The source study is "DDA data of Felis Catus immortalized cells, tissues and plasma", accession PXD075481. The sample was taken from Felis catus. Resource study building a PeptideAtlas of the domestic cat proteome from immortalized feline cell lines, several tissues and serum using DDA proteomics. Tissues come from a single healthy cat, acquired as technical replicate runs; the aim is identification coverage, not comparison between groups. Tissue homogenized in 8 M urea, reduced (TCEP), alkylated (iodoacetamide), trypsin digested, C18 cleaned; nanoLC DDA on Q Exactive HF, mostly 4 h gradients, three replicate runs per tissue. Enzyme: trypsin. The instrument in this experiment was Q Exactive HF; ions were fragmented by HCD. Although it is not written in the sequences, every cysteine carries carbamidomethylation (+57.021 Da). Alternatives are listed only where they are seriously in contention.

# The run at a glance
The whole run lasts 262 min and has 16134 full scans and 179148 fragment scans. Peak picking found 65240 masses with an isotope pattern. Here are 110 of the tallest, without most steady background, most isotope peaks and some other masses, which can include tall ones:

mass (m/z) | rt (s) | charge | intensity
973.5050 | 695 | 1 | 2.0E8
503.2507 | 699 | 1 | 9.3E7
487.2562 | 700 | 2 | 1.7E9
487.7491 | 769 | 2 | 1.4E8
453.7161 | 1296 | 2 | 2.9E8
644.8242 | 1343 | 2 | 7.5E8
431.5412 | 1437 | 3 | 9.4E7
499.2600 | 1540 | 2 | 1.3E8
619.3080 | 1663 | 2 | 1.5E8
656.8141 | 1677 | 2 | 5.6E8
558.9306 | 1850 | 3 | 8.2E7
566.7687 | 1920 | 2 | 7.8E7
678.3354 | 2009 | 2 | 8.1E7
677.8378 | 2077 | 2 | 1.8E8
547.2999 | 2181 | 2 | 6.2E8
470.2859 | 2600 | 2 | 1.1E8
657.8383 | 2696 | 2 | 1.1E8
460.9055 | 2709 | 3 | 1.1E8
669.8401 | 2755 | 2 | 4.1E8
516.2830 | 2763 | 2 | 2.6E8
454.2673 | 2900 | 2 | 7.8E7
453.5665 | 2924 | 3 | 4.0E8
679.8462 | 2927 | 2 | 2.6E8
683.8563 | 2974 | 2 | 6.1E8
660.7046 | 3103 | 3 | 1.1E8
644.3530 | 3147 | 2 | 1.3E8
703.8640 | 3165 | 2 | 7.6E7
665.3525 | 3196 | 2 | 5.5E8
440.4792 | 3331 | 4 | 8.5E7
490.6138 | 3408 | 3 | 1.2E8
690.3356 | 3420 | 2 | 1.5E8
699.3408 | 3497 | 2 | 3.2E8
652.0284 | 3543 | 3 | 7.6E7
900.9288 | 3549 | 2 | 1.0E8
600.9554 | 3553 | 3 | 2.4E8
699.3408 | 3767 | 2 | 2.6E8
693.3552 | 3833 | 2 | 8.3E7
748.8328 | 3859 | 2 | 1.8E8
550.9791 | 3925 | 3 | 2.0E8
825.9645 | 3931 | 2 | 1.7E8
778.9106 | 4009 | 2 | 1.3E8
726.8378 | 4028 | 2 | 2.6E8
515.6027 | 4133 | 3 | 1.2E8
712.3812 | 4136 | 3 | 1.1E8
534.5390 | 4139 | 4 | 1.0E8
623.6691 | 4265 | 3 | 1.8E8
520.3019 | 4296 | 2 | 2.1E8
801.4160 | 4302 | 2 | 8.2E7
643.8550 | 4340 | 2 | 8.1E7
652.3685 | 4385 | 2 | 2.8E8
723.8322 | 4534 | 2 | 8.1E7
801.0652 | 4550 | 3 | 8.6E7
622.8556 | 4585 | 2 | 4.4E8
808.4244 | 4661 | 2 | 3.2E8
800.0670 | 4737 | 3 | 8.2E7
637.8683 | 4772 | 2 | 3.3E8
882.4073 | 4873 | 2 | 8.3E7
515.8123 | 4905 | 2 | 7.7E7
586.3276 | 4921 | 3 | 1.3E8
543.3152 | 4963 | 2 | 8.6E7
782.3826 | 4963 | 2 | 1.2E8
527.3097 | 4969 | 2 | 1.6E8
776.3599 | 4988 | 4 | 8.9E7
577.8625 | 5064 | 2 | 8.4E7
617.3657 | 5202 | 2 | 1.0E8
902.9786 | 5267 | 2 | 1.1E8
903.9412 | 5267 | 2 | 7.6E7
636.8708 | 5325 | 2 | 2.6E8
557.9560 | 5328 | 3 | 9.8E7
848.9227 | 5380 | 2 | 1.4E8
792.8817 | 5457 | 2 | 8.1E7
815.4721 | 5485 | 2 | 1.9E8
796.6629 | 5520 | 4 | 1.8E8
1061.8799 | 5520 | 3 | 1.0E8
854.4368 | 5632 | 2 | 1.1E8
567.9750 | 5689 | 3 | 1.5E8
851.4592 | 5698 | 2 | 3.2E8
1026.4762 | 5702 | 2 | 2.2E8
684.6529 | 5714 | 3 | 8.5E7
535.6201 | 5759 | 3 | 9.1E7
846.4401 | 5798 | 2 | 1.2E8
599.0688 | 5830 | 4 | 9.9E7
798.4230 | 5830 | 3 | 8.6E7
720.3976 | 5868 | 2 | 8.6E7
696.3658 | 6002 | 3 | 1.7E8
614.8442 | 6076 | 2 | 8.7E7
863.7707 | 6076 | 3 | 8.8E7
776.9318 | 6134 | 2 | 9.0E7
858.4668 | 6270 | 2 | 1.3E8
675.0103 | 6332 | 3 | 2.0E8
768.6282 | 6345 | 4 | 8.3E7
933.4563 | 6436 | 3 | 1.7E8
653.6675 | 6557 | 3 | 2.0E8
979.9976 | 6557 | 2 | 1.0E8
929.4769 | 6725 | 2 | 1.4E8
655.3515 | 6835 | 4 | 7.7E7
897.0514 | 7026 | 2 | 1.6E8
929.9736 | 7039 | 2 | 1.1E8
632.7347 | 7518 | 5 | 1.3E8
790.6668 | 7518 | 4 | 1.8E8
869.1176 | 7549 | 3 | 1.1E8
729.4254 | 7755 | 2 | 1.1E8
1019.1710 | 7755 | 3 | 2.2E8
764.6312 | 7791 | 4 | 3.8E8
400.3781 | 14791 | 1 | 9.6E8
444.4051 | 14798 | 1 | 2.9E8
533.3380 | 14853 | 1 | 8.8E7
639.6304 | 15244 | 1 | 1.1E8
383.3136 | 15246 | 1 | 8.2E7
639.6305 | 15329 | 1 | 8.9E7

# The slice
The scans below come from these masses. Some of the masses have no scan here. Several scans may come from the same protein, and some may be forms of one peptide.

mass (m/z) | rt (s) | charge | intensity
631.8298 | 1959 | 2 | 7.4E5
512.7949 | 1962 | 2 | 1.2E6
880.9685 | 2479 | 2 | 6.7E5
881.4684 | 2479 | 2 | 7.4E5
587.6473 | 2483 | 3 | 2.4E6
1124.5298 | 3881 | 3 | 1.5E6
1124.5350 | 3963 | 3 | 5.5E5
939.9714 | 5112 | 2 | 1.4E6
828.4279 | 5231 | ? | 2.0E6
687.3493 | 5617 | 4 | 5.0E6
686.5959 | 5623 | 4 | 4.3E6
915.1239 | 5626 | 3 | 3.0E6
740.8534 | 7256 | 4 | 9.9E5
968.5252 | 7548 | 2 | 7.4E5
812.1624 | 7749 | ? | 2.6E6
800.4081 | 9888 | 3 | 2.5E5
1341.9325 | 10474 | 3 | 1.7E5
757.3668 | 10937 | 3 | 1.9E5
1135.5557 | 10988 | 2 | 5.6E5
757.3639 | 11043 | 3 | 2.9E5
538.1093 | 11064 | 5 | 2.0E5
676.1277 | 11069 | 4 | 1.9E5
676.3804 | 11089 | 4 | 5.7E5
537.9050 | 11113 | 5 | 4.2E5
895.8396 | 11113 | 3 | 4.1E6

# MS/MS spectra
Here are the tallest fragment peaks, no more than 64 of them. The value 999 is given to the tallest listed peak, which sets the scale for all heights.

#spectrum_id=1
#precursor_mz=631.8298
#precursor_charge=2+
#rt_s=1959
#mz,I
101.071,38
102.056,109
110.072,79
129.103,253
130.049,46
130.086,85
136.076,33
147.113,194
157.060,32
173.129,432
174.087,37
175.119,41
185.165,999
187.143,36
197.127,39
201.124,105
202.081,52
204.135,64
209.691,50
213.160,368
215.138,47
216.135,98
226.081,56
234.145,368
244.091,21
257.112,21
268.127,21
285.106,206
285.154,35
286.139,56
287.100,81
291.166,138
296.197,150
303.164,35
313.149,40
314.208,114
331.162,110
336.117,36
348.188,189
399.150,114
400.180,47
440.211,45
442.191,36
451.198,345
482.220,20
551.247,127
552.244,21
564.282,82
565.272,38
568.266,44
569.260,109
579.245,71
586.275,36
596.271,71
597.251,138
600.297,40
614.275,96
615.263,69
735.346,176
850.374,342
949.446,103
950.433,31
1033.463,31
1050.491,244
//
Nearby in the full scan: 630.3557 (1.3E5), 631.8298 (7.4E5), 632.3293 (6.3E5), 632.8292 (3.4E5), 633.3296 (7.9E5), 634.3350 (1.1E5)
Plausible peptides:
  VITVDGNICSGK (99%)
Protein: NADH dehydrogenase [ubiquinone] 1 alpha subcomplex subunit 10, mitochondrial (NDUFA10, A0ABI7X5N5)
Annotation: 129.103 = y(1)-H2O+ | 130.086 = y(1)-NH3+ | 147.113 = y(1)+ | 173.129 = internal TV-CO | 185.165 = a(2)+ | 187.143 = internal IT-CO | 197.127 = internal IT-H2O | 201.124 = internal TV | 204.135 = y(2)+ | 213.160 = b(2)+ | 215.138 = internal IT | 285.154 = internal GNI | 287.100 = internal DGN | 291.166 = y(3)+ | 296.197 = b(3)-H2O+ | 314.208 = b(3)+ | 451.198 = y(4)+ | 564.282 = y(5)+ | 735.346 = y(7)+ | 850.374 = y(8)+ | 949.446 = y(9)+ | 1033.463 = y(10)-NH3+ | 1050.491 = y(10)+

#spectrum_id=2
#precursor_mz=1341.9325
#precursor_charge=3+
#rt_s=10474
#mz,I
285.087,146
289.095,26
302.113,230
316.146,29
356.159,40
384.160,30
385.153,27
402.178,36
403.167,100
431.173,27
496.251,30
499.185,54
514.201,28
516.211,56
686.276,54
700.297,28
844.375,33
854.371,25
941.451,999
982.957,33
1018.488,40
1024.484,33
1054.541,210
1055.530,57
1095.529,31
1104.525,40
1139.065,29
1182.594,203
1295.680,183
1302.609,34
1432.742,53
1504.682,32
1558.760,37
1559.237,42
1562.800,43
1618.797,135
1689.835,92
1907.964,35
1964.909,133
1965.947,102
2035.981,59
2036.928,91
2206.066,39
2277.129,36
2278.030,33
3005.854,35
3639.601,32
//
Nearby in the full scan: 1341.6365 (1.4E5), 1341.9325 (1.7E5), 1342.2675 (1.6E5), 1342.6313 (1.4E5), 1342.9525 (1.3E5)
Plausible peptides:
  WDVDTSWQCLEYYAGLAGSMAGEHIQLPGGSFGYTR via the M+1 peak (70%)
  WDVDTSWQ[+0.9840]CLEYYAGLAGSMAGEHIQLPGGSFGYTR (20%)
The 1 Da shift has two readings: isotope or deamidation.
Protein: Aldehyde dehydrogenase domain-containing protein (ALDH9A1, A0ABI7W1M2)
Annotation, assuming the first: 289.095 = internal QC | 302.113 = b(2)+ | 385.153 = internal CLE-H2O | 402.178 = internal SWQ | 403.167 = internal CLE | 496.251 = y(4)+ | 516.211 = b(4)+ | 686.276 = b(6)-H2O+ | 941.451 = y(9)+ | 982.957 = y(19)++ | 1018.488 = y(20)++ | 1054.541 = y(10)+ | 1139.065 = y(23)++ | 1182.594 = y(11)+ | 1295.680 = y(12)+ | 1432.742 = y(13)+ | 1618.797 = y(15)+ | 1689.835 = y(16)+ | 1964.909 = y(19)+ | 2035.981 = y(20)+ | 2206.066 = y(22)+ | 2277.129 = y(23)+

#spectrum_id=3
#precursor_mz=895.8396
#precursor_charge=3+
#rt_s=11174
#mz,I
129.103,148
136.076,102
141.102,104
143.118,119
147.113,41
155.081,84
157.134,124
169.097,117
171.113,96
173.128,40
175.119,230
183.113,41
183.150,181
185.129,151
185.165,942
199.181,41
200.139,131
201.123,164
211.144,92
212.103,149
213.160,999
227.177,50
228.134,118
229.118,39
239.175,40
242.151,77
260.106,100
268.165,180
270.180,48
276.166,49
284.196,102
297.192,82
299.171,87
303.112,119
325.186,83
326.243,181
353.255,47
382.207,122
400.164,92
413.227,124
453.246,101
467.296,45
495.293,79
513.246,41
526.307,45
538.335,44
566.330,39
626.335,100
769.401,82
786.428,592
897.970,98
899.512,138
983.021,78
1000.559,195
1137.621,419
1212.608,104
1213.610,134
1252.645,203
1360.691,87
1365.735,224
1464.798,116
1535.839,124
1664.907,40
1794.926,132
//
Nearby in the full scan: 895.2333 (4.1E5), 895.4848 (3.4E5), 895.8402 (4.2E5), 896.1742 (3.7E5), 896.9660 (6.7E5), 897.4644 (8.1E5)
Plausible peptides:
  LVLAGGPLGLMQAVLDHTIPYLHTR (99%)
Protein: Isovaleryl-CoA dehydrogenase, mitochondrial (IVD, A0ABI7Y7Z3)
Annotation: 136.076 = immonium Y | 143.118 = internal LG-CO | 155.081 = internal GP | 157.134 = internal LA-CO | 171.113 = internal LG | 175.119 = y(1)+ | 183.150 = internal PL-CO | 185.129 = internal LA | 185.165 = a(2)+ | 201.123 = internal LD-CO | 211.144 = internal PL | 212.103 = internal GGP | 213.160 = b(2)+ | 229.118 = internal LD | 242.151 = internal LAG | 260.106 = internal MQ | 268.165 = internal GPL | 276.166 = y(2)+ | 284.196 = internal VLA | 299.171 = internal QAV | 325.186 = internal GGPL | 326.243 = b(3)+ | 413.227 = y(3)+ | 526.307 = y(4)+ | 769.401 = y(6)-NH3+ | 786.428 = y(6)+ | 897.970 = y(15)++ | 899.512 = y(7)+ | 983.021 = y(17)++ | 1000.559 = y(8)+ | 1137.621 = y(9)+ | 1252.645 = y(10)+ | 1365.735 = y(11)+ | 1464.798 = y(12)+ | 1535.839 = y(13)+ | 1794.926 = y(15)+

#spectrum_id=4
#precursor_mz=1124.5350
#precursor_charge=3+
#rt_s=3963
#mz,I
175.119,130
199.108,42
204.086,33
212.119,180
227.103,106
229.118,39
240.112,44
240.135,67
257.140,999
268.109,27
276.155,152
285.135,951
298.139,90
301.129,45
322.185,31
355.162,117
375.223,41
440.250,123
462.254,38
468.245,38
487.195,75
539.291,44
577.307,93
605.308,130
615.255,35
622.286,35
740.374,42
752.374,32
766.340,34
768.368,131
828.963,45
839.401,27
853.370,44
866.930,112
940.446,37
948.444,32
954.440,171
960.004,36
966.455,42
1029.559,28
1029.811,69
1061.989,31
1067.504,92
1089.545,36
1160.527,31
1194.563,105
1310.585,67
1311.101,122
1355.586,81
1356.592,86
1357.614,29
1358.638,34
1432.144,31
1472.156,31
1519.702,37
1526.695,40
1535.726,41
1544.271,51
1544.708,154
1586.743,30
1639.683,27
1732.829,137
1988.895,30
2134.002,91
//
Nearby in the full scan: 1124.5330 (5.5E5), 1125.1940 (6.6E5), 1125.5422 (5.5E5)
Plausible peptides:
  HFPEAGIHYADGATGDGRPLDVELSGSCSVEK (90%)
Protein: NADH dehydrogenase [ubiquinone] 1 alpha subcomplex subunit 10, mitochondrial (NDUFA10, A0ABI7X5N5)
Annotation: 199.108 = internal PE-CO | 227.103 = internal PE | 229.118 = internal LD | 257.140 = a(2)+ | 276.155 = y(2)+ | 285.135 = b(2)+ | 298.139 = internal PEA | 301.129 = internal HY | 355.162 = y(6)++ | 375.223 = y(3)+ | 462.254 = y(4)+ | 468.245 = internal PEAGI | 487.195 = internal HYAD | 622.286 = y(5)+ | 752.374 = b(7)+ | 766.340 = y(7)+ | 853.370 = y(8)+ | 866.930 = y(16)++ | 948.444 = y(9)-H2O+ | 966.455 = y(9)+ | 1029.811 = y(30)+++ | 1067.504 = y(21)++ | 1160.527 = y(23)++ | 1194.563 = y(11)+ | 1310.585 = y(25)++ | 1358.638 = y(26)-NH3++ | 1732.829 = y(16)+ | 1988.895 = y(19)-NH3+ | 2134.002 = y(21)+

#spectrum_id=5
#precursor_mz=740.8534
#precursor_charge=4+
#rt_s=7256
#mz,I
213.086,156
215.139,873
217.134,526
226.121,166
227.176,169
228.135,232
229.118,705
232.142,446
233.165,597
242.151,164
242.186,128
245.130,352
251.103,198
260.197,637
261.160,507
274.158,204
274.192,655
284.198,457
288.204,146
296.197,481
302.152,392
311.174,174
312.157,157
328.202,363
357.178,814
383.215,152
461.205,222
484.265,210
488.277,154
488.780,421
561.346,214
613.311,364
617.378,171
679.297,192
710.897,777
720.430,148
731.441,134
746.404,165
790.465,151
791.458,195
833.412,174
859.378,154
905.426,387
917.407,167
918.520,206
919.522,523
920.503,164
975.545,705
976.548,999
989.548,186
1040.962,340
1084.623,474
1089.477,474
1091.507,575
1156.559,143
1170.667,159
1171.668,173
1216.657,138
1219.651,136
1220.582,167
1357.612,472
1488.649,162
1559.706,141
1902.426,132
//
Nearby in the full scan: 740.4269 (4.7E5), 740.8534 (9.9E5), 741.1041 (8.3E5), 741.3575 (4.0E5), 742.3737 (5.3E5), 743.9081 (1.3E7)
Plausible peptides:
  DLQVTLIPTFDSAAMHEWYEETHAR (99%)
Protein: Microtubule associated protein 1S (MAP1S, A0ABI8ASN9)
Annotation: 229.118 = b(2)+ | 357.178 = b(3)+ | 383.215 = y(3)+ | 461.205 = internal PTFD | 484.265 = y(4)+ | 613.311 = y(5)+ | 679.297 = y(10)++ | 859.378 = y(14)++ | 905.426 = y(7)+ | 1040.962 = y(17)++ | 1089.477 = y(18)++ | 1091.507 = y(8)+ | 1357.612 = y(10)+ | 1488.649 = y(11)+ | 1559.706 = y(12)+

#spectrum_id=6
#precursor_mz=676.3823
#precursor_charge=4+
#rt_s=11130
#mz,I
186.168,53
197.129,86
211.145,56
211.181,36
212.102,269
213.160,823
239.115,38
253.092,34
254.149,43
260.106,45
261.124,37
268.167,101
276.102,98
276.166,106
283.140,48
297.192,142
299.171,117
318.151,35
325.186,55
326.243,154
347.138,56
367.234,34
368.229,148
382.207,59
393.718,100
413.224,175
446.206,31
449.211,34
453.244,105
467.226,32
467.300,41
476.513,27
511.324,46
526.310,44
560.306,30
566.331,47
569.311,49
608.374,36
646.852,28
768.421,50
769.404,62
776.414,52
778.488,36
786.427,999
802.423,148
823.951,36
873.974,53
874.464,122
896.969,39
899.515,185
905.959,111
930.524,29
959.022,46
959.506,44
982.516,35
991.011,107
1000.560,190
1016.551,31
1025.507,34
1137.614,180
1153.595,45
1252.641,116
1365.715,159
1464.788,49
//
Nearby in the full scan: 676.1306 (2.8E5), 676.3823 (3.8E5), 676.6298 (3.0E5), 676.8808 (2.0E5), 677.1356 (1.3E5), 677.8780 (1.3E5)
Plausible peptides:
  LVLAGGPLGLM[+15.9949]QAVLDHTIPYLHTR via the M+1 peak (99%)
Protein: Isovaleryl-CoA dehydrogenase, mitochondrial (IVD, A0ABI7Y7Z3)
Annotation: 211.145 = internal PL | 212.102 = internal GGP | 213.160 = b(2)+ | 239.115 = internal HT | 253.092 = internal DH | 261.124 = internal PY | 268.167 = internal GPL | 276.102 = internal M[+15.9949]Q | 276.166 = y(2)+ | 283.140 = internal AGGP | 299.171 = internal QAV | 325.186 = internal GGPL | 326.243 = b(3)+ | 347.138 = internal M[+15.9949]QA | 393.718 = y(6)++ | 413.224 = y(3)+ | 446.206 = internal GLM[+15.9949]Q | 467.226 = internal LDHT | 511.324 = b(6)+ | 526.310 = y(4)+ | 560.306 = y(9)-H2O++ | 569.311 = y(9)++ | 608.374 = b(7)+ | 768.421 = y(13)++ | 769.404 = y(6)-NH3+ | 778.488 = b(9)+ | 786.427 = y(6)+ | 823.951 = y(14)-NH3++ | 896.969 = y(15)-H2O++ | 899.515 = y(7)+ | 905.959 = y(15)++ | 959.022 = y(17)-CH4SO++ | 982.516 = y(17)-NH3++ | 991.011 = y(17)++ | 1000.560 = y(8)+ | 1137.614 = y(9)+ | 1252.641 = y(10)+ | 1365.715 = y(11)+ | 1464.788 = y(12)+

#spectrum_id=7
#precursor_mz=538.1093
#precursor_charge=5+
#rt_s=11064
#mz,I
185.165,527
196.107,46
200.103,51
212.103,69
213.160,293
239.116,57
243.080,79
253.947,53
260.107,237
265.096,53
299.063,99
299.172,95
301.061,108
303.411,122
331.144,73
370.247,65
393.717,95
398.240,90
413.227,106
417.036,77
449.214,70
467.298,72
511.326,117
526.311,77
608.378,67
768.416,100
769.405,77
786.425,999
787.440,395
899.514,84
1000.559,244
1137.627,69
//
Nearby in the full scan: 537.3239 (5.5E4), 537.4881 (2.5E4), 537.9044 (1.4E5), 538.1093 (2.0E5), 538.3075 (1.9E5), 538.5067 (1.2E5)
Plausible peptides:
  LVLAGGPLGLMQAVLDHTIPYLHTR via the M+1 peak (90%)
Protein: Isovaleryl-CoA dehydrogenase, mitochondrial (IVD, A0ABI7Y7Z3)
Annotation: 185.165 = a(2)+ | 200.103 = internal QA | 212.103 = internal GGP | 213.160 = b(2)+ | 239.116 = internal HT | 260.107 = internal MQ | 299.172 = internal QAV | 331.144 = internal MQA | 393.717 = y(6)++ | 413.227 = y(3)+ | 511.326 = b(6)+ | 526.311 = y(4)+ | 608.378 = b(7)+ | 768.416 = y(13)++ | 769.405 = y(6)-NH3+ | 786.425 = y(6)+ | 899.514 = y(7)+ | 1000.559 = y(8)+ | 1137.627 = y(9)+

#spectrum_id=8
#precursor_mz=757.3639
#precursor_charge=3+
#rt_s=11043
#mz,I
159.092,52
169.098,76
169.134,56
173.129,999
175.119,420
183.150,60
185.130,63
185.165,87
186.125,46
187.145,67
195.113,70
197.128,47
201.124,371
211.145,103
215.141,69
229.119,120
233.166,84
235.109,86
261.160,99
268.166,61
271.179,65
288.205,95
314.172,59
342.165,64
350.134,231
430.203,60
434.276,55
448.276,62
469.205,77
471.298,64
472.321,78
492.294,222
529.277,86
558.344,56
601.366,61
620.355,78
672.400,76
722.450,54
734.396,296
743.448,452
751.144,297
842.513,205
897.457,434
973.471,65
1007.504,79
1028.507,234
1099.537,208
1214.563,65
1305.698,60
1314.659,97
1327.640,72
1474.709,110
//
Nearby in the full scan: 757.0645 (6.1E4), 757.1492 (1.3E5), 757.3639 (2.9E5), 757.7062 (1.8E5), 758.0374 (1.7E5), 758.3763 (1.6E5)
Plausible peptides:
  SIFSDFVFLDAMYNQGFIR (99%)
Protein: NADH dehydrogenase [ubiquinone] 1 alpha subcomplex subunit 10, mitochondrial (NDUFA10, A0ABI7X5N5)
Annotation: 173.129 = a(2)+ | 175.119 = y(1)+ | 201.124 = b(2)+ | 229.119 = internal LD | 233.166 = internal IF-CO | 235.109 = internal FS | 261.160 = internal IF | 271.179 = y(2)-NH3+ | 288.205 = y(2)+ | 350.134 = internal FSD | 492.294 = y(4)+ | 620.355 = y(5)+ | 734.396 = y(6)+ | 897.457 = y(7)+ | 1028.507 = y(8)+ | 1099.537 = y(9)+ | 1214.563 = y(10)+ | 1327.640 = y(11)+ | 1474.709 = y(12)+

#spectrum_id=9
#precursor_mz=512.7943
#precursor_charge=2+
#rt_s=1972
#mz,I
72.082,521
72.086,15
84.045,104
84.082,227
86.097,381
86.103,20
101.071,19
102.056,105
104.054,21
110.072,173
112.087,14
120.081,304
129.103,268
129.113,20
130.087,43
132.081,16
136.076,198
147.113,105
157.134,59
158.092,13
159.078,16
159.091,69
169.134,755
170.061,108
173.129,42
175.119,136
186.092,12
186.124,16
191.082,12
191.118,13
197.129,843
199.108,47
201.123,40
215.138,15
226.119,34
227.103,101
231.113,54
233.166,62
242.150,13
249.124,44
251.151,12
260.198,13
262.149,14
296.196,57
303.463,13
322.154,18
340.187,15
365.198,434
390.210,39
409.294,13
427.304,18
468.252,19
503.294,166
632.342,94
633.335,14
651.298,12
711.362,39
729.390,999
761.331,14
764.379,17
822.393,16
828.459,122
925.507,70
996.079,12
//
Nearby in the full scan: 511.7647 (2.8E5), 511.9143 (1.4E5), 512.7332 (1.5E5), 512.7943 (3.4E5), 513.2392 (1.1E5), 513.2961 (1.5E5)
Plausible peptides:
  VPVPEIQSR (99%)
Protein: NADH dehydrogenase [ubiquinone] 1 alpha subcomplex subunit 10, mitochondrial (NDUFA10, A0ABI7X5N5)
Annotation: 72.082 = immonium V | 84.045 = immonium E-H2O | 86.097 = immonium L/I | 101.071 = immonium Q | 102.056 = immonium E | 112.087 = immonium R-NH3 | 129.113 = immonium R | 158.092 = y(1)-NH3+ | 169.134 = a(2)+ | 175.119 = y(1)+ | 197.129 = b(2)+ | 199.108 = internal PE-CO | 227.103 = internal PE | 242.150 = internal IQ | 262.149 = y(2)+ | 296.196 = b(3)+ | 340.187 = internal PEI | 365.198 = y(6)++ | 390.210 = y(3)+ | 503.294 = y(4)+ | 632.342 = y(5)+ | 729.390 = y(6)+ | 828.459 = y(7)+ | 925.507 = y(8)+

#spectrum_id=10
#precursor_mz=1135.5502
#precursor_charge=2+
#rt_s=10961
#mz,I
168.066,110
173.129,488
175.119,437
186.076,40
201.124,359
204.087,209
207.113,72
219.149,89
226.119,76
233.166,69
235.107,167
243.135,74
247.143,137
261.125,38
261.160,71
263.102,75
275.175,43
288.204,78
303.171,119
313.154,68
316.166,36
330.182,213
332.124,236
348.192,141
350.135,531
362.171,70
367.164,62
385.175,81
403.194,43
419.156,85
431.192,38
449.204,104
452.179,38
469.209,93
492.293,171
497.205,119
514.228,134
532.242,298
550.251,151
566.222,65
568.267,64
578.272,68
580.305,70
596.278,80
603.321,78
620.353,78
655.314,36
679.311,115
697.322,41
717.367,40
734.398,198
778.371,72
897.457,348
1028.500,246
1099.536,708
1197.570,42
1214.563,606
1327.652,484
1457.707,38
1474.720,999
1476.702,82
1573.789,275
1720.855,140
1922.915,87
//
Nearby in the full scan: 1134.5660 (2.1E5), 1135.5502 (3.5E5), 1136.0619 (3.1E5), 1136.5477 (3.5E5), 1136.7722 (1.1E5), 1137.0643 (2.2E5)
Same neutral mass as scan 8, in a different charge state. Recurring here: that scan's y(5)+, y(6)+, y(7)+, y(8)+, y(9)+, y(10)+, y(11)+ and y(12)+.
Plausible peptides:
  SIFSDFVFLDAMYNQGFIR (99%)
Protein: NADH dehydrogenase [ubiquinone] 1 alpha subcomplex subunit 10, mitochondrial (NDUFA10, A0ABI7X5N5)
Annotation: 173.129 = a(2)+ | 175.119 = y(1)+ | 201.124 = b(2)+ | 207.113 = internal FS-CO | 219.149 = internal FV-CO | 233.166 = internal IF-CO | 235.107 = internal FS | 247.143 = internal FV | 261.160 = internal IF | 263.102 = internal DF | 288.204 = y(2)+ | 330.182 = b(3)-H2O+ | 332.124 = internal FSD-H2O | 348.192 = b(3)+ | 350.135 = internal FSD | 362.171 = internal DFV | 449.204 = internal SDFV | 492.293 = y(4)+ | 497.205 = internal FSDF | 532.242 = b(5)-H2O+ | 550.251 = b(5)+ | 603.321 = y(5)-NH3+ | 620.353 = y(5)+ | 679.311 = b(6)-H2O+ | 697.322 = b(6)+ | 717.367 = y(6)-NH3+ | 734.398 = y(6)+ | 897.457 = y(7)+ | 1028.500 = y(8)+ | 1099.536 = y(9)+ | 1214.563 = y(10)+ | 1327.652 = y(11)+ | 1474.720 = y(12)+ | 1573.789 = y(13)+ | 1720.855 = y(14)+ | 1922.915 = y(16)+

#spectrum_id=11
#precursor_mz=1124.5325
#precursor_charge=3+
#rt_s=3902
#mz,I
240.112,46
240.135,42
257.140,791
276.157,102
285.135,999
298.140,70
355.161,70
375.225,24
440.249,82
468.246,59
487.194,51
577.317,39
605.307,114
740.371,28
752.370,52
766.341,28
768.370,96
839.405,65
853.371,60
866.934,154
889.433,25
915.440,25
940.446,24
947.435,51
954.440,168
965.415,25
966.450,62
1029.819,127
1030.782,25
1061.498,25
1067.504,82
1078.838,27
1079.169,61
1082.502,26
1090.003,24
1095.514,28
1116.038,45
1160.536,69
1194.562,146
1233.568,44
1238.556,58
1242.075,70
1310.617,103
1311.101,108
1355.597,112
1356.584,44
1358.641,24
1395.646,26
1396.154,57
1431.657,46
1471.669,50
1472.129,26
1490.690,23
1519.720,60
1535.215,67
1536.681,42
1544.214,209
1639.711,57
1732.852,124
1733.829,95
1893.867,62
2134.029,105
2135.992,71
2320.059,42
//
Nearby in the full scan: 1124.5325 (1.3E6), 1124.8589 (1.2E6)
The same precursor as scan 4. Shared peaks include scan 4's y(9)+, y(11)+, y(16)+, y(16)++, y(21)+, y(21)++, y(23)++ and y(30)+++.
Plausible peptides:
  HFPEAGIHYADGATGDGRPLDVELSGSCSVEK (99%)
Protein: NADH dehydrogenase [ubiquinone] 1 alpha subcomplex subunit 10, mitochondrial (NDUFA10, A0ABI7X5N5)
Annotation: 257.140 = a(2)+ | 276.157 = y(2)+ | 285.135 = b(2)+ | 298.140 = internal PEA | 355.161 = y(6)++ | 375.225 = y(3)+ | 468.246 = internal PEAGI | 487.194 = internal HYAD | 605.307 = internal PEAGIH | 752.370 = b(7)+ | 766.341 = y(7)+ | 853.371 = y(8)+ | 866.934 = y(16)++ | 889.433 = b(8)+ | 915.440 = y(17)-H2O++ | 966.450 = y(9)+ | 1029.819 = y(30)+++ | 1067.504 = y(21)++ | 1078.838 = y(31)+++ | 1079.169 = y(31)+++ 13C | 1095.514 = y(10)+ | 1116.038 = y(22)-H2O++ | 1160.536 = y(23)++ | 1194.562 = y(11)+ | 1233.568 = y(24)-NH3++ | 1238.556 = b(11)+ | 1242.075 = y(24)++ | 1310.617 = y(25)++ | 1358.641 = y(26)-NH3++ | 1395.646 = y(27)++ | 1396.154 = y(27)++ 13C | 1490.690 = b(29)-NH3++ | 1519.720 = y(14)+ | 1535.215 = y(30)-H2O++ | 1544.214 = y(30)++ | 1639.711 = b(16)+ | 1732.852 = y(16)+ | 2134.029 = y(21)+ | 2320.059 = y(23)+

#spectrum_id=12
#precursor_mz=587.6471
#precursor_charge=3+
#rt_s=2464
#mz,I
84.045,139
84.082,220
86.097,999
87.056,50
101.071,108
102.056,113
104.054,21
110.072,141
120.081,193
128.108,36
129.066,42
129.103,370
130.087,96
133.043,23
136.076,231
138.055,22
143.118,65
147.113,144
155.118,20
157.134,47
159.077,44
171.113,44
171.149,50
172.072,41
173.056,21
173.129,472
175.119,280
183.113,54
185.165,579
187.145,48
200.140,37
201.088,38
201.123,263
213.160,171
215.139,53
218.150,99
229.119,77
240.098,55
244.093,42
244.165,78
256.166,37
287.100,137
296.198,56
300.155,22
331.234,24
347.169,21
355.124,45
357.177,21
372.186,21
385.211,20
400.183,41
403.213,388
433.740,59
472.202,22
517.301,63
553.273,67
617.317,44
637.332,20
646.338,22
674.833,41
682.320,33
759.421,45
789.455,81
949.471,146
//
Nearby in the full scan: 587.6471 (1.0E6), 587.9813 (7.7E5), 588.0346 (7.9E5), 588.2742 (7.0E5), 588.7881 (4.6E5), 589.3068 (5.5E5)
Against scan 1, this peptide measures about 498.27 Da heavier. Shared peaks include scan 1's b(2)+ and y(1)+. Moved by the same mass: scan 1's y(4)+ to 949.471 (y(9)+ here).
Plausible peptides:
  VITVDGNICSGKGELAK (99%)
Protein: NADH dehydrogenase [ubiquinone] 1 alpha subcomplex subunit 10, mitochondrial (NDUFA10, A0ABI7X5N5)
Annotation: 84.045 = immonium E-H2O | 84.082 = immonium K-NH3 | 86.097 = immonium L/I | 87.056 = immonium N | 102.056 = immonium E | 129.103 = y(1)-H2O+ | 130.087 = y(1)-NH3+ | 133.043 = immonium C(cam) | 147.113 = y(1)+ | 185.165 = a(2)+ | 200.140 = y(2)-H2O+ | 201.123 = y(2)-NH3+ | 213.160 = b(2)+ | 218.150 = y(2)+ | 287.100 = internal DGN | 296.198 = b(3)-H2O+ | 300.155 = internal GEL | 331.234 = y(3)+ | 372.186 = internal GKGE | 400.183 = internal DGNI | 517.301 = y(5)+ | 617.317 = y(12)++ | 674.833 = y(13)++ | 949.471 = y(9)+

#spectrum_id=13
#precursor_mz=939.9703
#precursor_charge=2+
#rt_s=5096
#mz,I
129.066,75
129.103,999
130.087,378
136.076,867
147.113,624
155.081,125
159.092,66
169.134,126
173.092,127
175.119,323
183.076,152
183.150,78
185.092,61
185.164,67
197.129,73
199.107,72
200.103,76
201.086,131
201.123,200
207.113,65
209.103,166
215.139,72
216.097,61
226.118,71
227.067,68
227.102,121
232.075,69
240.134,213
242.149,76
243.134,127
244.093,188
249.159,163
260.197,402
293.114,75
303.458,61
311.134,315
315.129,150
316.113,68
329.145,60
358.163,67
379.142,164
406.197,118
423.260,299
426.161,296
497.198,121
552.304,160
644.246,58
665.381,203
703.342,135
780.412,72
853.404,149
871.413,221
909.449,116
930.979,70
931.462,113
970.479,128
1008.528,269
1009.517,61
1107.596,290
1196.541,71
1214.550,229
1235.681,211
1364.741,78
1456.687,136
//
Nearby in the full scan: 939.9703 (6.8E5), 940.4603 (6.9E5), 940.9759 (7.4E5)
Plausible peptides:
  EAQDAEKVVEDIEYLK (99%)
Protein: NADH dehydrogenase [ubiquinone] 1 alpha subcomplex subunit 10, mitochondrial (NDUFA10, A0ABI7X5N5)
Annotation: 129.103 = y(1)-H2O+ | 130.087 = y(1)-NH3+ | 136.076 = immonium Y | 147.113 = y(1)+ | 173.092 = a(2)+ | 183.076 = b(2)-H2O+ | 200.103 = internal AQ | 201.086 = b(2)+ | 215.139 = internal IE-CO | 216.097 = internal QD-CO | 243.134 = internal IE | 244.093 = internal QD | 260.197 = y(2)+ | 293.114 = internal EY | 311.134 = b(3)-H2O+ | 315.129 = internal AQD | 316.113 = internal DAE | 329.145 = b(3)+ | 358.163 = internal EDI | 406.197 = internal IEY | 423.260 = y(3)+ | 426.161 = b(4)-H2O+ | 497.198 = b(5)-H2O+ | 552.304 = y(4)+ | 644.246 = b(6)+ | 665.381 = y(5)+ | 780.412 = y(6)+ | 853.404 = b(8)-H2O+ | 871.413 = b(8)+ | 909.449 = y(7)+ | 930.979 = precursor-H2O++ | 931.462 = precursor-NH3++ | 970.479 = b(9)+ | 1008.528 = y(8)+ | 1107.596 = y(9)+ | 1196.541 = b(11)-H2O+ | 1214.550 = b(11)+ | 1235.681 = y(10)+ | 1364.741 = y(11)+ | 1456.687 = b(13)+

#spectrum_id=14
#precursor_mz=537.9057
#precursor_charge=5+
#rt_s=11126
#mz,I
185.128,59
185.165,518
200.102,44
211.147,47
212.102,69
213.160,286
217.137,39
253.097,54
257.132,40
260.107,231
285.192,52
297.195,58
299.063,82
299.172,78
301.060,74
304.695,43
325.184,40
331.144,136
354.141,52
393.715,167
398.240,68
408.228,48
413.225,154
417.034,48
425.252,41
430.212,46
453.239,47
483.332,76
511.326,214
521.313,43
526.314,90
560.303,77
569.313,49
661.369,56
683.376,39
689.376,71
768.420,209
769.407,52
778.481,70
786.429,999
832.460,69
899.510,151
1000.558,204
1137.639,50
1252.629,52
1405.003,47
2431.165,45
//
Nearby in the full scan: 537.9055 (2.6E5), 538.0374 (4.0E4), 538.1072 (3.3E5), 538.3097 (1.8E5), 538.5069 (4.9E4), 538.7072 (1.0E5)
Same neutral mass as scan 3, in a different charge state. Shared peaks include that scan's b(2)+, y(3)+, y(4)+, y(6)+, y(7)+, y(8)+ and y(10)+.
Plausible peptides:
  LVLAGGPLGLMQAVLDHTIPYLHTR (99%)
Protein: Isovaleryl-CoA dehydrogenase, mitochondrial (IVD, A0ABI7Y7Z3)
Annotation: 185.128 = internal LA | 185.165 = a(2)+ | 200.102 = internal QA | 212.102 = internal GGP | 213.160 = b(2)+ | 260.107 = internal MQ | 299.172 = internal QAV | 331.144 = internal MQA | 354.141 = internal DHT | 393.715 = y(6)++ | 413.225 = y(3)+ | 430.212 = internal GLMQ | 483.332 = a(6)+ | 511.326 = b(6)+ | 526.314 = y(4)+ | 560.303 = y(9)-H2O++ | 569.313 = y(9)++ | 683.376 = y(11)++ | 689.376 = y(5)+ | 768.420 = y(13)++ | 769.407 = y(6)-NH3+ | 778.481 = b(9)+ | 786.429 = y(6)+ | 832.460 = y(14)++ | 899.510 = y(7)+ | 1000.558 = y(8)+ | 1252.629 = y(10)+

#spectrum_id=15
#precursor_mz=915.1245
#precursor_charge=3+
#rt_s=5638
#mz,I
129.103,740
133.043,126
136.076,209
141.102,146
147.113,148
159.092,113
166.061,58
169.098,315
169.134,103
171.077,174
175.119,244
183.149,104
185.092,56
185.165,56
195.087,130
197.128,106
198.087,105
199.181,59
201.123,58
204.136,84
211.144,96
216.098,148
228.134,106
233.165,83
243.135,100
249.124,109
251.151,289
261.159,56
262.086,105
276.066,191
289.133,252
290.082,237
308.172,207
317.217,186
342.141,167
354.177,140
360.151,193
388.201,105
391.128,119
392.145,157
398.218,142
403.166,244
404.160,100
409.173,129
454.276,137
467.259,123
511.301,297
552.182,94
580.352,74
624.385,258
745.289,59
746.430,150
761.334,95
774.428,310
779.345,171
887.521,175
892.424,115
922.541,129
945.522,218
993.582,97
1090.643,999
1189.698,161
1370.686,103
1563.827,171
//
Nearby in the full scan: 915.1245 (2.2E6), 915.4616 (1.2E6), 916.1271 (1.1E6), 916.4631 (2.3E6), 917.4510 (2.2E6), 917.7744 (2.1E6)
Plausible peptides:
  GSNTCELIFEDCKVPAANILGHLGK (90%)
Protein: Isovaleryl-CoA dehydrogenase, mitochondrial (IVD, A0ABI7Y7Z3)
Annotation: 129.103 = y(1)-H2O+ | 133.043 = immonium C(cam) | 147.113 = y(1)+ | 204.136 = y(2)+ | 308.172 = internal LGH | 317.217 = y(3)+ | 342.141 = b(4)-H2O+ | 354.177 = internal PAAN | 360.151 = b(4)+ | 388.201 = internal CKV | 391.128 = internal TCE | 392.145 = internal FED | 403.166 = internal CEL | 404.160 = internal DCK | 454.276 = y(4)+ | 467.259 = internal PAANI | 511.301 = y(5)+ | 624.385 = y(6)+ | 745.289 = b(7)-NH3+ | 922.541 = y(9)+ | 993.582 = y(10)+ | 1090.643 = y(11)+ | 1189.698 = y(12)+

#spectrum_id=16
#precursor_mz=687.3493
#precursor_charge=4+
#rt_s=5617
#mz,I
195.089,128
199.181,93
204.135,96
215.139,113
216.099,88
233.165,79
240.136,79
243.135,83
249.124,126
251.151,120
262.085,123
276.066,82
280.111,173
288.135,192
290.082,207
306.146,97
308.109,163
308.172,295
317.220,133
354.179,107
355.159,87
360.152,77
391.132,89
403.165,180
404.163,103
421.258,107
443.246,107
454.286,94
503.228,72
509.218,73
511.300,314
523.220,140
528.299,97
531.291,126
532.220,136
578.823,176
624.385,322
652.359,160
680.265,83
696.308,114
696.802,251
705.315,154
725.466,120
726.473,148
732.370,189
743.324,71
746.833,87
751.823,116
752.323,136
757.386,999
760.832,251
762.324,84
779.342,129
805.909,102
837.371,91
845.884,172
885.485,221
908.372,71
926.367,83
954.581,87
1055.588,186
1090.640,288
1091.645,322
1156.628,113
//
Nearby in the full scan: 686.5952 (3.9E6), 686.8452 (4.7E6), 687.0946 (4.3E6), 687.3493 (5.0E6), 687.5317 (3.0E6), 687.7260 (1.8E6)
Plausible peptides:
  GSNTCELIFEDCKVPAANILGHLGK via the M+3 peak (90%)
Protein: Isovaleryl-CoA dehydrogenase, mitochondrial (IVD, A0ABI7Y7Z3)
Annotation: 204.135 = y(2)+ | 317.220 = y(3)+ | 360.152 = b(4)+ | 511.300 = y(5)+ | 624.385 = y(6)+ | 1090.640 = y(11)+ | 1091.645 = y(11)+ 13C

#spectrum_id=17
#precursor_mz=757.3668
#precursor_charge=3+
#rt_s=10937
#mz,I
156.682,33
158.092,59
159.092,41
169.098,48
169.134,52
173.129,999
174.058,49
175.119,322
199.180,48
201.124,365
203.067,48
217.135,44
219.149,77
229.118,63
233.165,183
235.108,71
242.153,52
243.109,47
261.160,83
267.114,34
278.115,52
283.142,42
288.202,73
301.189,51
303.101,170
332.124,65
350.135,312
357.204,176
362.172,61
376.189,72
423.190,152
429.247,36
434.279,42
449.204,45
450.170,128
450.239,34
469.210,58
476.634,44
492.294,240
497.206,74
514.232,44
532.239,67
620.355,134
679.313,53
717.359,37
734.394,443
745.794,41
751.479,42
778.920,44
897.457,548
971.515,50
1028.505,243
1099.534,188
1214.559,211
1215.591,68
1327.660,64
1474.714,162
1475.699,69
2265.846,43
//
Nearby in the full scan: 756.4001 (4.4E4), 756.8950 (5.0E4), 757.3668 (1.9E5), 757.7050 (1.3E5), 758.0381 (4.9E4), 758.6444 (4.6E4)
Same neutral mass as scan 10, at another charge and at about the same time. The peaks in common include scan 10's y(5)+, y(6)+, y(7)+, y(8)+, y(9)+, y(10)+, y(11)+ and y(12)+.
Plausible peptides:
  SIFSDFVFLDAMYNQGFIR (99%)
Protein: NADH dehydrogenase [ubiquinone] 1 alpha subcomplex subunit 10, mitochondrial (NDUFA10, A0ABI7X5N5)
Annotation: 158.092 = y(1)-NH3+ | 173.129 = a(2)+ | 175.119 = y(1)+ | 201.124 = b(2)+ | 203.067 = internal SD | 229.118 = internal LD | 233.165 = internal IF-CO | 235.108 = internal FS | 243.109 = internal NQ | 261.160 = internal IF | 278.115 = internal YN | 288.202 = y(2)+ | 332.124 = internal FSD-H2O | 350.135 = internal FSD | 362.172 = internal DFV | 376.189 = internal FLD | 449.204 = internal SDFV | 492.294 = y(4)+ | 497.206 = internal FSDF | 532.239 = b(5)-H2O+ | 620.355 = y(5)+ | 679.313 = b(6)-H2O+ | 717.359 = y(6)-NH3+ | 734.394 = y(6)+ | 897.457 = y(7)+ | 1028.505 = y(8)+ | 1099.534 = y(9)+ | 1214.559 = y(10)+ | 1327.660 = y(11)+ | 1474.714 = y(12)+

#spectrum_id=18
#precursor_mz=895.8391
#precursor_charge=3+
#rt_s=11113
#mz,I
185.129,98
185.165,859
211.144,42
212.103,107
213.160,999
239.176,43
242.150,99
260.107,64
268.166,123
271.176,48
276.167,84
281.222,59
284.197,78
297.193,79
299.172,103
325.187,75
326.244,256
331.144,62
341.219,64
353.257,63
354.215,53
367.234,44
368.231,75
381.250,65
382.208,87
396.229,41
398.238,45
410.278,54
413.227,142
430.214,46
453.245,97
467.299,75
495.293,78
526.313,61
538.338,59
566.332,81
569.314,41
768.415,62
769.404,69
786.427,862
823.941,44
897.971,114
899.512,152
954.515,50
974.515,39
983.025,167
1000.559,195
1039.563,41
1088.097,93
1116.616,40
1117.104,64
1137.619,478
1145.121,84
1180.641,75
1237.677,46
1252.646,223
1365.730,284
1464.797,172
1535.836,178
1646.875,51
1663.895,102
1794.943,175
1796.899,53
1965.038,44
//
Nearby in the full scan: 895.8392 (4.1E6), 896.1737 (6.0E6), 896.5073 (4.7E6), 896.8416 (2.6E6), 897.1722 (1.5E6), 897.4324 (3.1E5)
Same precursor as scan 3. The peaks in common include scan 3's y(9)+, y(10)+, y(11)+, y(12)+, y(13)+, y(15)+, y(15)++ and y(17)++.
Plausible peptides:
  LVLAGGPLGLMQAVLDHTIPYLHTR (99%)
Protein: Isovaleryl-CoA dehydrogenase, mitochondrial (IVD, A0ABI7Y7Z3)
Annotation: 185.129 = internal LA | 185.165 = a(2)+ | 211.144 = internal PL | 212.103 = internal GGP | 213.160 = b(2)+ | 242.150 = internal LAG | 260.107 = internal MQ | 268.166 = internal GPL | 276.167 = y(2)+ | 284.197 = internal VLA | 299.172 = internal QAV | 325.187 = internal GGPL | 326.244 = b(3)+ | 331.144 = internal MQA | 341.219 = internal VLAG | 381.250 = internal PLGL | 413.227 = y(3)+ | 430.214 = internal GLMQ | 526.313 = y(4)+ | 569.314 = y(9)++ | 768.415 = y(13)++ | 769.404 = y(6)-NH3+ | 786.427 = y(6)+ | 823.941 = y(14)-NH3++ | 897.971 = y(15)++ | 899.512 = y(7)+ | 954.515 = y(16)++ | 974.515 = y(17)-NH3++ | 983.025 = y(17)++ | 1000.559 = y(8)+ | 1039.563 = y(18)++ | 1088.097 = y(19)++ | 1137.619 = y(9)+ | 1145.121 = y(21)++ | 1180.641 = y(22)++ | 1252.646 = y(10)+ | 1365.730 = y(11)+ | 1464.797 = y(12)+ | 1535.836 = y(13)+ | 1646.875 = y(14)-NH3+ | 1663.895 = y(14)+ | 1794.943 = y(15)+ | 1965.038 = y(17)+

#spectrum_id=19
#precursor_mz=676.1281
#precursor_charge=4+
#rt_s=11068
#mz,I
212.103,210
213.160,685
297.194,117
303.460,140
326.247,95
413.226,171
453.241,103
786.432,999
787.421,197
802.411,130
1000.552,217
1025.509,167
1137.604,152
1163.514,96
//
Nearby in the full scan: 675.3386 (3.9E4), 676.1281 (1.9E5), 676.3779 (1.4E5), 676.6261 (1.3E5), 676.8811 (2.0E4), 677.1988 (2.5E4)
Against scan 3, this peptide measures about 15.99 Da heavier. Recurring here: scan 3's b(2)+, b(3)+, y(3)+, y(6)+, y(8)+ and y(9)+.
Plausible peptides:
  LVLAGGPLGLM[+15.9949]QAVLDHTIPYLHTR (90%)
Protein: Isovaleryl-CoA dehydrogenase, mitochondrial (IVD, A0ABI7Y7Z3)
Annotation: 212.103 = internal GGP | 213.160 = b(2)+ | 326.247 = b(3)+ | 413.226 = y(3)+ | 786.432 = y(6)+ | 1000.552 = y(8)+ | 1137.604 = y(9)+

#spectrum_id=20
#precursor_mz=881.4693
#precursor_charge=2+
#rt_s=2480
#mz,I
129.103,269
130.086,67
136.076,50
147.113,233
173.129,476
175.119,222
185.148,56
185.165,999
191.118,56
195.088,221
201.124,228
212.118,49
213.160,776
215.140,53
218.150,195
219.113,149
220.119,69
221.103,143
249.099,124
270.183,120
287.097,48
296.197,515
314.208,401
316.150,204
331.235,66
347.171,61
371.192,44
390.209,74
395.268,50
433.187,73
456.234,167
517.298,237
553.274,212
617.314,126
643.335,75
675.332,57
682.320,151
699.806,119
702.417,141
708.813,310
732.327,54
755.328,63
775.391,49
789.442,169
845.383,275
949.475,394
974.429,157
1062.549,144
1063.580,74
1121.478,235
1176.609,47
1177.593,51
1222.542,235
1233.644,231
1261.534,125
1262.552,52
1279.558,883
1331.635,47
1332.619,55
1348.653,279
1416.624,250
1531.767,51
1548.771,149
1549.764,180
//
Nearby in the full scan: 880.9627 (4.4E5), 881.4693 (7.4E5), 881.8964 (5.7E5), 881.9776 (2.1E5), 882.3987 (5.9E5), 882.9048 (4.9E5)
Plausible peptides:
  VITVDGNICSGKGELAK via the M+1 peak (99%)
Protein: NADH dehydrogenase [ubiquinone] 1 alpha subcomplex subunit 10, mitochondrial (NDUFA10, A0ABI7X5N5)
Annotation: 129.103 = y(1)-H2O+ | 130.086 = y(1)-NH3+ | 147.113 = y(1)+ | 185.165 = a(2)+ | 201.124 = y(2)-NH3+ | 213.160 = b(2)+ | 215.140 = internal IT | 218.150 = y(2)+ | 287.097 = internal DGN | 296.197 = b(3)-H2O+ | 314.208 = b(3)+ | 316.150 = internal TVD | 331.235 = y(3)+ | 371.192 = internal GELA | 395.268 = b(4)-H2O+ | 433.187 = internal CSGK | 517.298 = y(5)+ | 617.314 = y(12)++ | 702.417 = y(7)+ | 789.442 = y(8)+ | 949.475 = y(9)+ | 1062.549 = y(10)+ | 1176.609 = y(11)+ | 1331.635 = y(13)-NH3+ | 1348.653 = y(13)+ | 1548.771 = y(15)+ | 1549.764 = y(15)+ 13C

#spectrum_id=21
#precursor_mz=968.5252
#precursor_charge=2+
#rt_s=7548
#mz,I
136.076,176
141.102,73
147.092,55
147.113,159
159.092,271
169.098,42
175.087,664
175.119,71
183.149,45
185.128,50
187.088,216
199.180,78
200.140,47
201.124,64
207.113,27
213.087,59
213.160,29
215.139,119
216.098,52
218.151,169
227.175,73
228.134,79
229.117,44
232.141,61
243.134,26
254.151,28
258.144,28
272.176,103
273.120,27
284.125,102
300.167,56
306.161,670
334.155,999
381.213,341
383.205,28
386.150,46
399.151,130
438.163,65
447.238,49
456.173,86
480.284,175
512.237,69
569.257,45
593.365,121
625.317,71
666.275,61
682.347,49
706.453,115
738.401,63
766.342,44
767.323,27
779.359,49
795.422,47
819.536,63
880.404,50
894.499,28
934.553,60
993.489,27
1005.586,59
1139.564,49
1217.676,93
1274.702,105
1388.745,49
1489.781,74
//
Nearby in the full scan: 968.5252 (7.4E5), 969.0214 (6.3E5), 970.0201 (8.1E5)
Plausible peptides:
  FWITNGPDADILLVYAK (99%)
Protein: Isovaleryl-CoA dehydrogenase, mitochondrial (IVD, A0ABI7Y7Z3)
Annotation: 136.076 = immonium Y | 147.113 = y(1)+ | 159.092 = immonium W | 199.180 = internal IL-CO | 200.140 = y(2)-H2O+ | 201.124 = y(2)-NH3+ | 213.087 = internal PD | 213.160 = internal LV | 215.139 = internal IT | 216.098 = internal TN | 218.151 = y(2)+ | 227.175 = internal IL | 229.117 = internal DI | 273.120 = internal TNG | 284.125 = internal PDA | 306.161 = a(2)+ | 334.155 = b(2)+ | 381.213 = y(3)+ | 399.151 = internal PDAD | 447.238 = b(3)+ | 480.284 = y(4)+ | 512.237 = internal PDADI | 593.365 = y(5)+ | 625.317 = internal PDADIL | 706.453 = y(6)+ | 819.536 = y(7)+ | 934.553 = y(8)+ | 1005.586 = y(9)+ | 1217.676 = y(11)+ | 1274.702 = y(12)+ | 1388.745 = y(13)+ | 1489.781 = y(14)+

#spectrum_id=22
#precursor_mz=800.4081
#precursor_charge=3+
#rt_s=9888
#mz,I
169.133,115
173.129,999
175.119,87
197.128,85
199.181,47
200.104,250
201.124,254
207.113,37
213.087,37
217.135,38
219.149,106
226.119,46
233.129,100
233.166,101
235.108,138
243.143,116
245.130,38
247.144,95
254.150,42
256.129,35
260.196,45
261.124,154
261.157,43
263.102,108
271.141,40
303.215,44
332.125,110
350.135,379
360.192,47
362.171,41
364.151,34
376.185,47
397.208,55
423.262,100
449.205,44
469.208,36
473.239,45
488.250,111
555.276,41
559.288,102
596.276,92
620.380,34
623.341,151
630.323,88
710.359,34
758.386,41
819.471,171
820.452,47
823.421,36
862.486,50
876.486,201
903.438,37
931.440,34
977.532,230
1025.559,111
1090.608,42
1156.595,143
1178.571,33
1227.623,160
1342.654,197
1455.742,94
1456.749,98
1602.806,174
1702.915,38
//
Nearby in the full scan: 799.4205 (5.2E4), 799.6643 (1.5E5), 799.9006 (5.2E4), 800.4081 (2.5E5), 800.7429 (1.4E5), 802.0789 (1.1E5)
Plausible peptides:
  SIFSDFVFLDAMYNQGFIRK via the M+1 peak (99%)
Protein: NADH dehydrogenase [ubiquinone] 1 alpha subcomplex subunit 10, mitochondrial (NDUFA10, A0ABI7X5N5)
Annotation: 173.129 = a(2)+ | 201.124 = b(2)+ | 303.215 = y(2)+ | 332.125 = internal FSD-H2O | 350.135 = internal FSD | 362.171 = internal DFV | 376.185 = internal FLD | 449.205 = internal SDFV | 620.380 = y(5)+ | 862.486 = y(7)+ | 1025.559 = y(8)+ | 1156.595 = y(9)+ | 1227.623 = y(10)+ | 1342.654 = y(11)+ | 1455.742 = y(12)+ | 1456.749 = y(12)+ 13C | 1602.806 = y(13)+

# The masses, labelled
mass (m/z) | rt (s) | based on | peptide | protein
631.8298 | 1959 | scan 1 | VITVDGNICSGK | NDUFA10
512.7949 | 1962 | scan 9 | VPVPEIQSR | NDUFA10
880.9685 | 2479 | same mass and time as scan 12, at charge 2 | VITVDGNICSGKGELAK | NDUFA10
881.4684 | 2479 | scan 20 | VITVDGNICSGKGELAK via the M+1 peak | NDUFA10
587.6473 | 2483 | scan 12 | VITVDGNICSGKGELAK | NDUFA10
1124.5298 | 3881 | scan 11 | HFPEAGIHYADGATGDGRPLDVELSGSCSVEK | NDUFA10
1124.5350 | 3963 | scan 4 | HFPEAGIHYADGATGDGRPLDVELSGSCSVEK | NDUFA10
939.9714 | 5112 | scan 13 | EAQDAEKVVEDIEYLK | NDUFA10
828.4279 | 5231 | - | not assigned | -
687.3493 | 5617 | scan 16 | GSNTCELIFEDCKVPAANILGHLGK via the M+3 peak | IVD
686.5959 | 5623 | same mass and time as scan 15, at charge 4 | GSNTCELIFEDCKVPAANILGHLGK | IVD
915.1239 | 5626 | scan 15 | GSNTCELIFEDCKVPAANILGHLGK | IVD
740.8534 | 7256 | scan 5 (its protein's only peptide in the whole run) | DLQVTLIPTFDSAAMHEWYEETHAR | MAP1S (rests on one peptide)
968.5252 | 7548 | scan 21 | FWITNGPDADILLVYAK | IVD
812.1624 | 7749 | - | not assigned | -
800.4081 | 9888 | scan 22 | SIFSDFVFLDAMYNQGFIRK via the M+1 peak | NDUFA10
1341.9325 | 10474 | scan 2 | WDVDTSWQCLEYYAGLAGSMAGEHIQLPGGSFGYTR via the M+1 peak (uncertain) | ALDH9A1
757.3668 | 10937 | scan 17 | SIFSDFVFLDAMYNQGFIR | NDUFA10
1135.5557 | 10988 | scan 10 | SIFSDFVFLDAMYNQGFIR | NDUFA10
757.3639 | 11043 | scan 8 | SIFSDFVFLDAMYNQGFIR | NDUFA10
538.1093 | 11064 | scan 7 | LVLAGGPLGLMQAVLDHTIPYLHTR via the M+1 peak | IVD
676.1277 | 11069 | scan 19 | LVLAGGPLGLM[+15.9949]QAVLDHTIPYLHTR | IVD
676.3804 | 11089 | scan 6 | LVLAGGPLGLM[+15.9949]QAVLDHTIPYLHTR via the M+1 peak | IVD
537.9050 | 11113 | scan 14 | LVLAGGPLGLMQAVLDHTIPYLHTR | IVD
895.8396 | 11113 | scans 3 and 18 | LVLAGGPLGLMQAVLDHTIPYLHTR | IVD

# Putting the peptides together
- Scans 1, 4, 8, 9, 10, 11, 12, 13, 17, 20 and 22: 7 peptides of NADH dehydrogenase [ubiquinone] 1 alpha subcomplex subunit 10, mitochondrial (NDUFA10, A0ABI7X5N5). These scans cover residues 59-75, 85-116, 162-181, 209-217 and 262-277 of its 455 residues.
- Scans 3, 6, 7, 14, 15, 16, 18, 19 and 21: 3 peptides of Isovaleryl-CoA dehydrogenase, mitochondrial (IVD, A0ABI7Y7Z3). These scans cover residues 200-216, 253-277 and 291-315 of its 429 residues.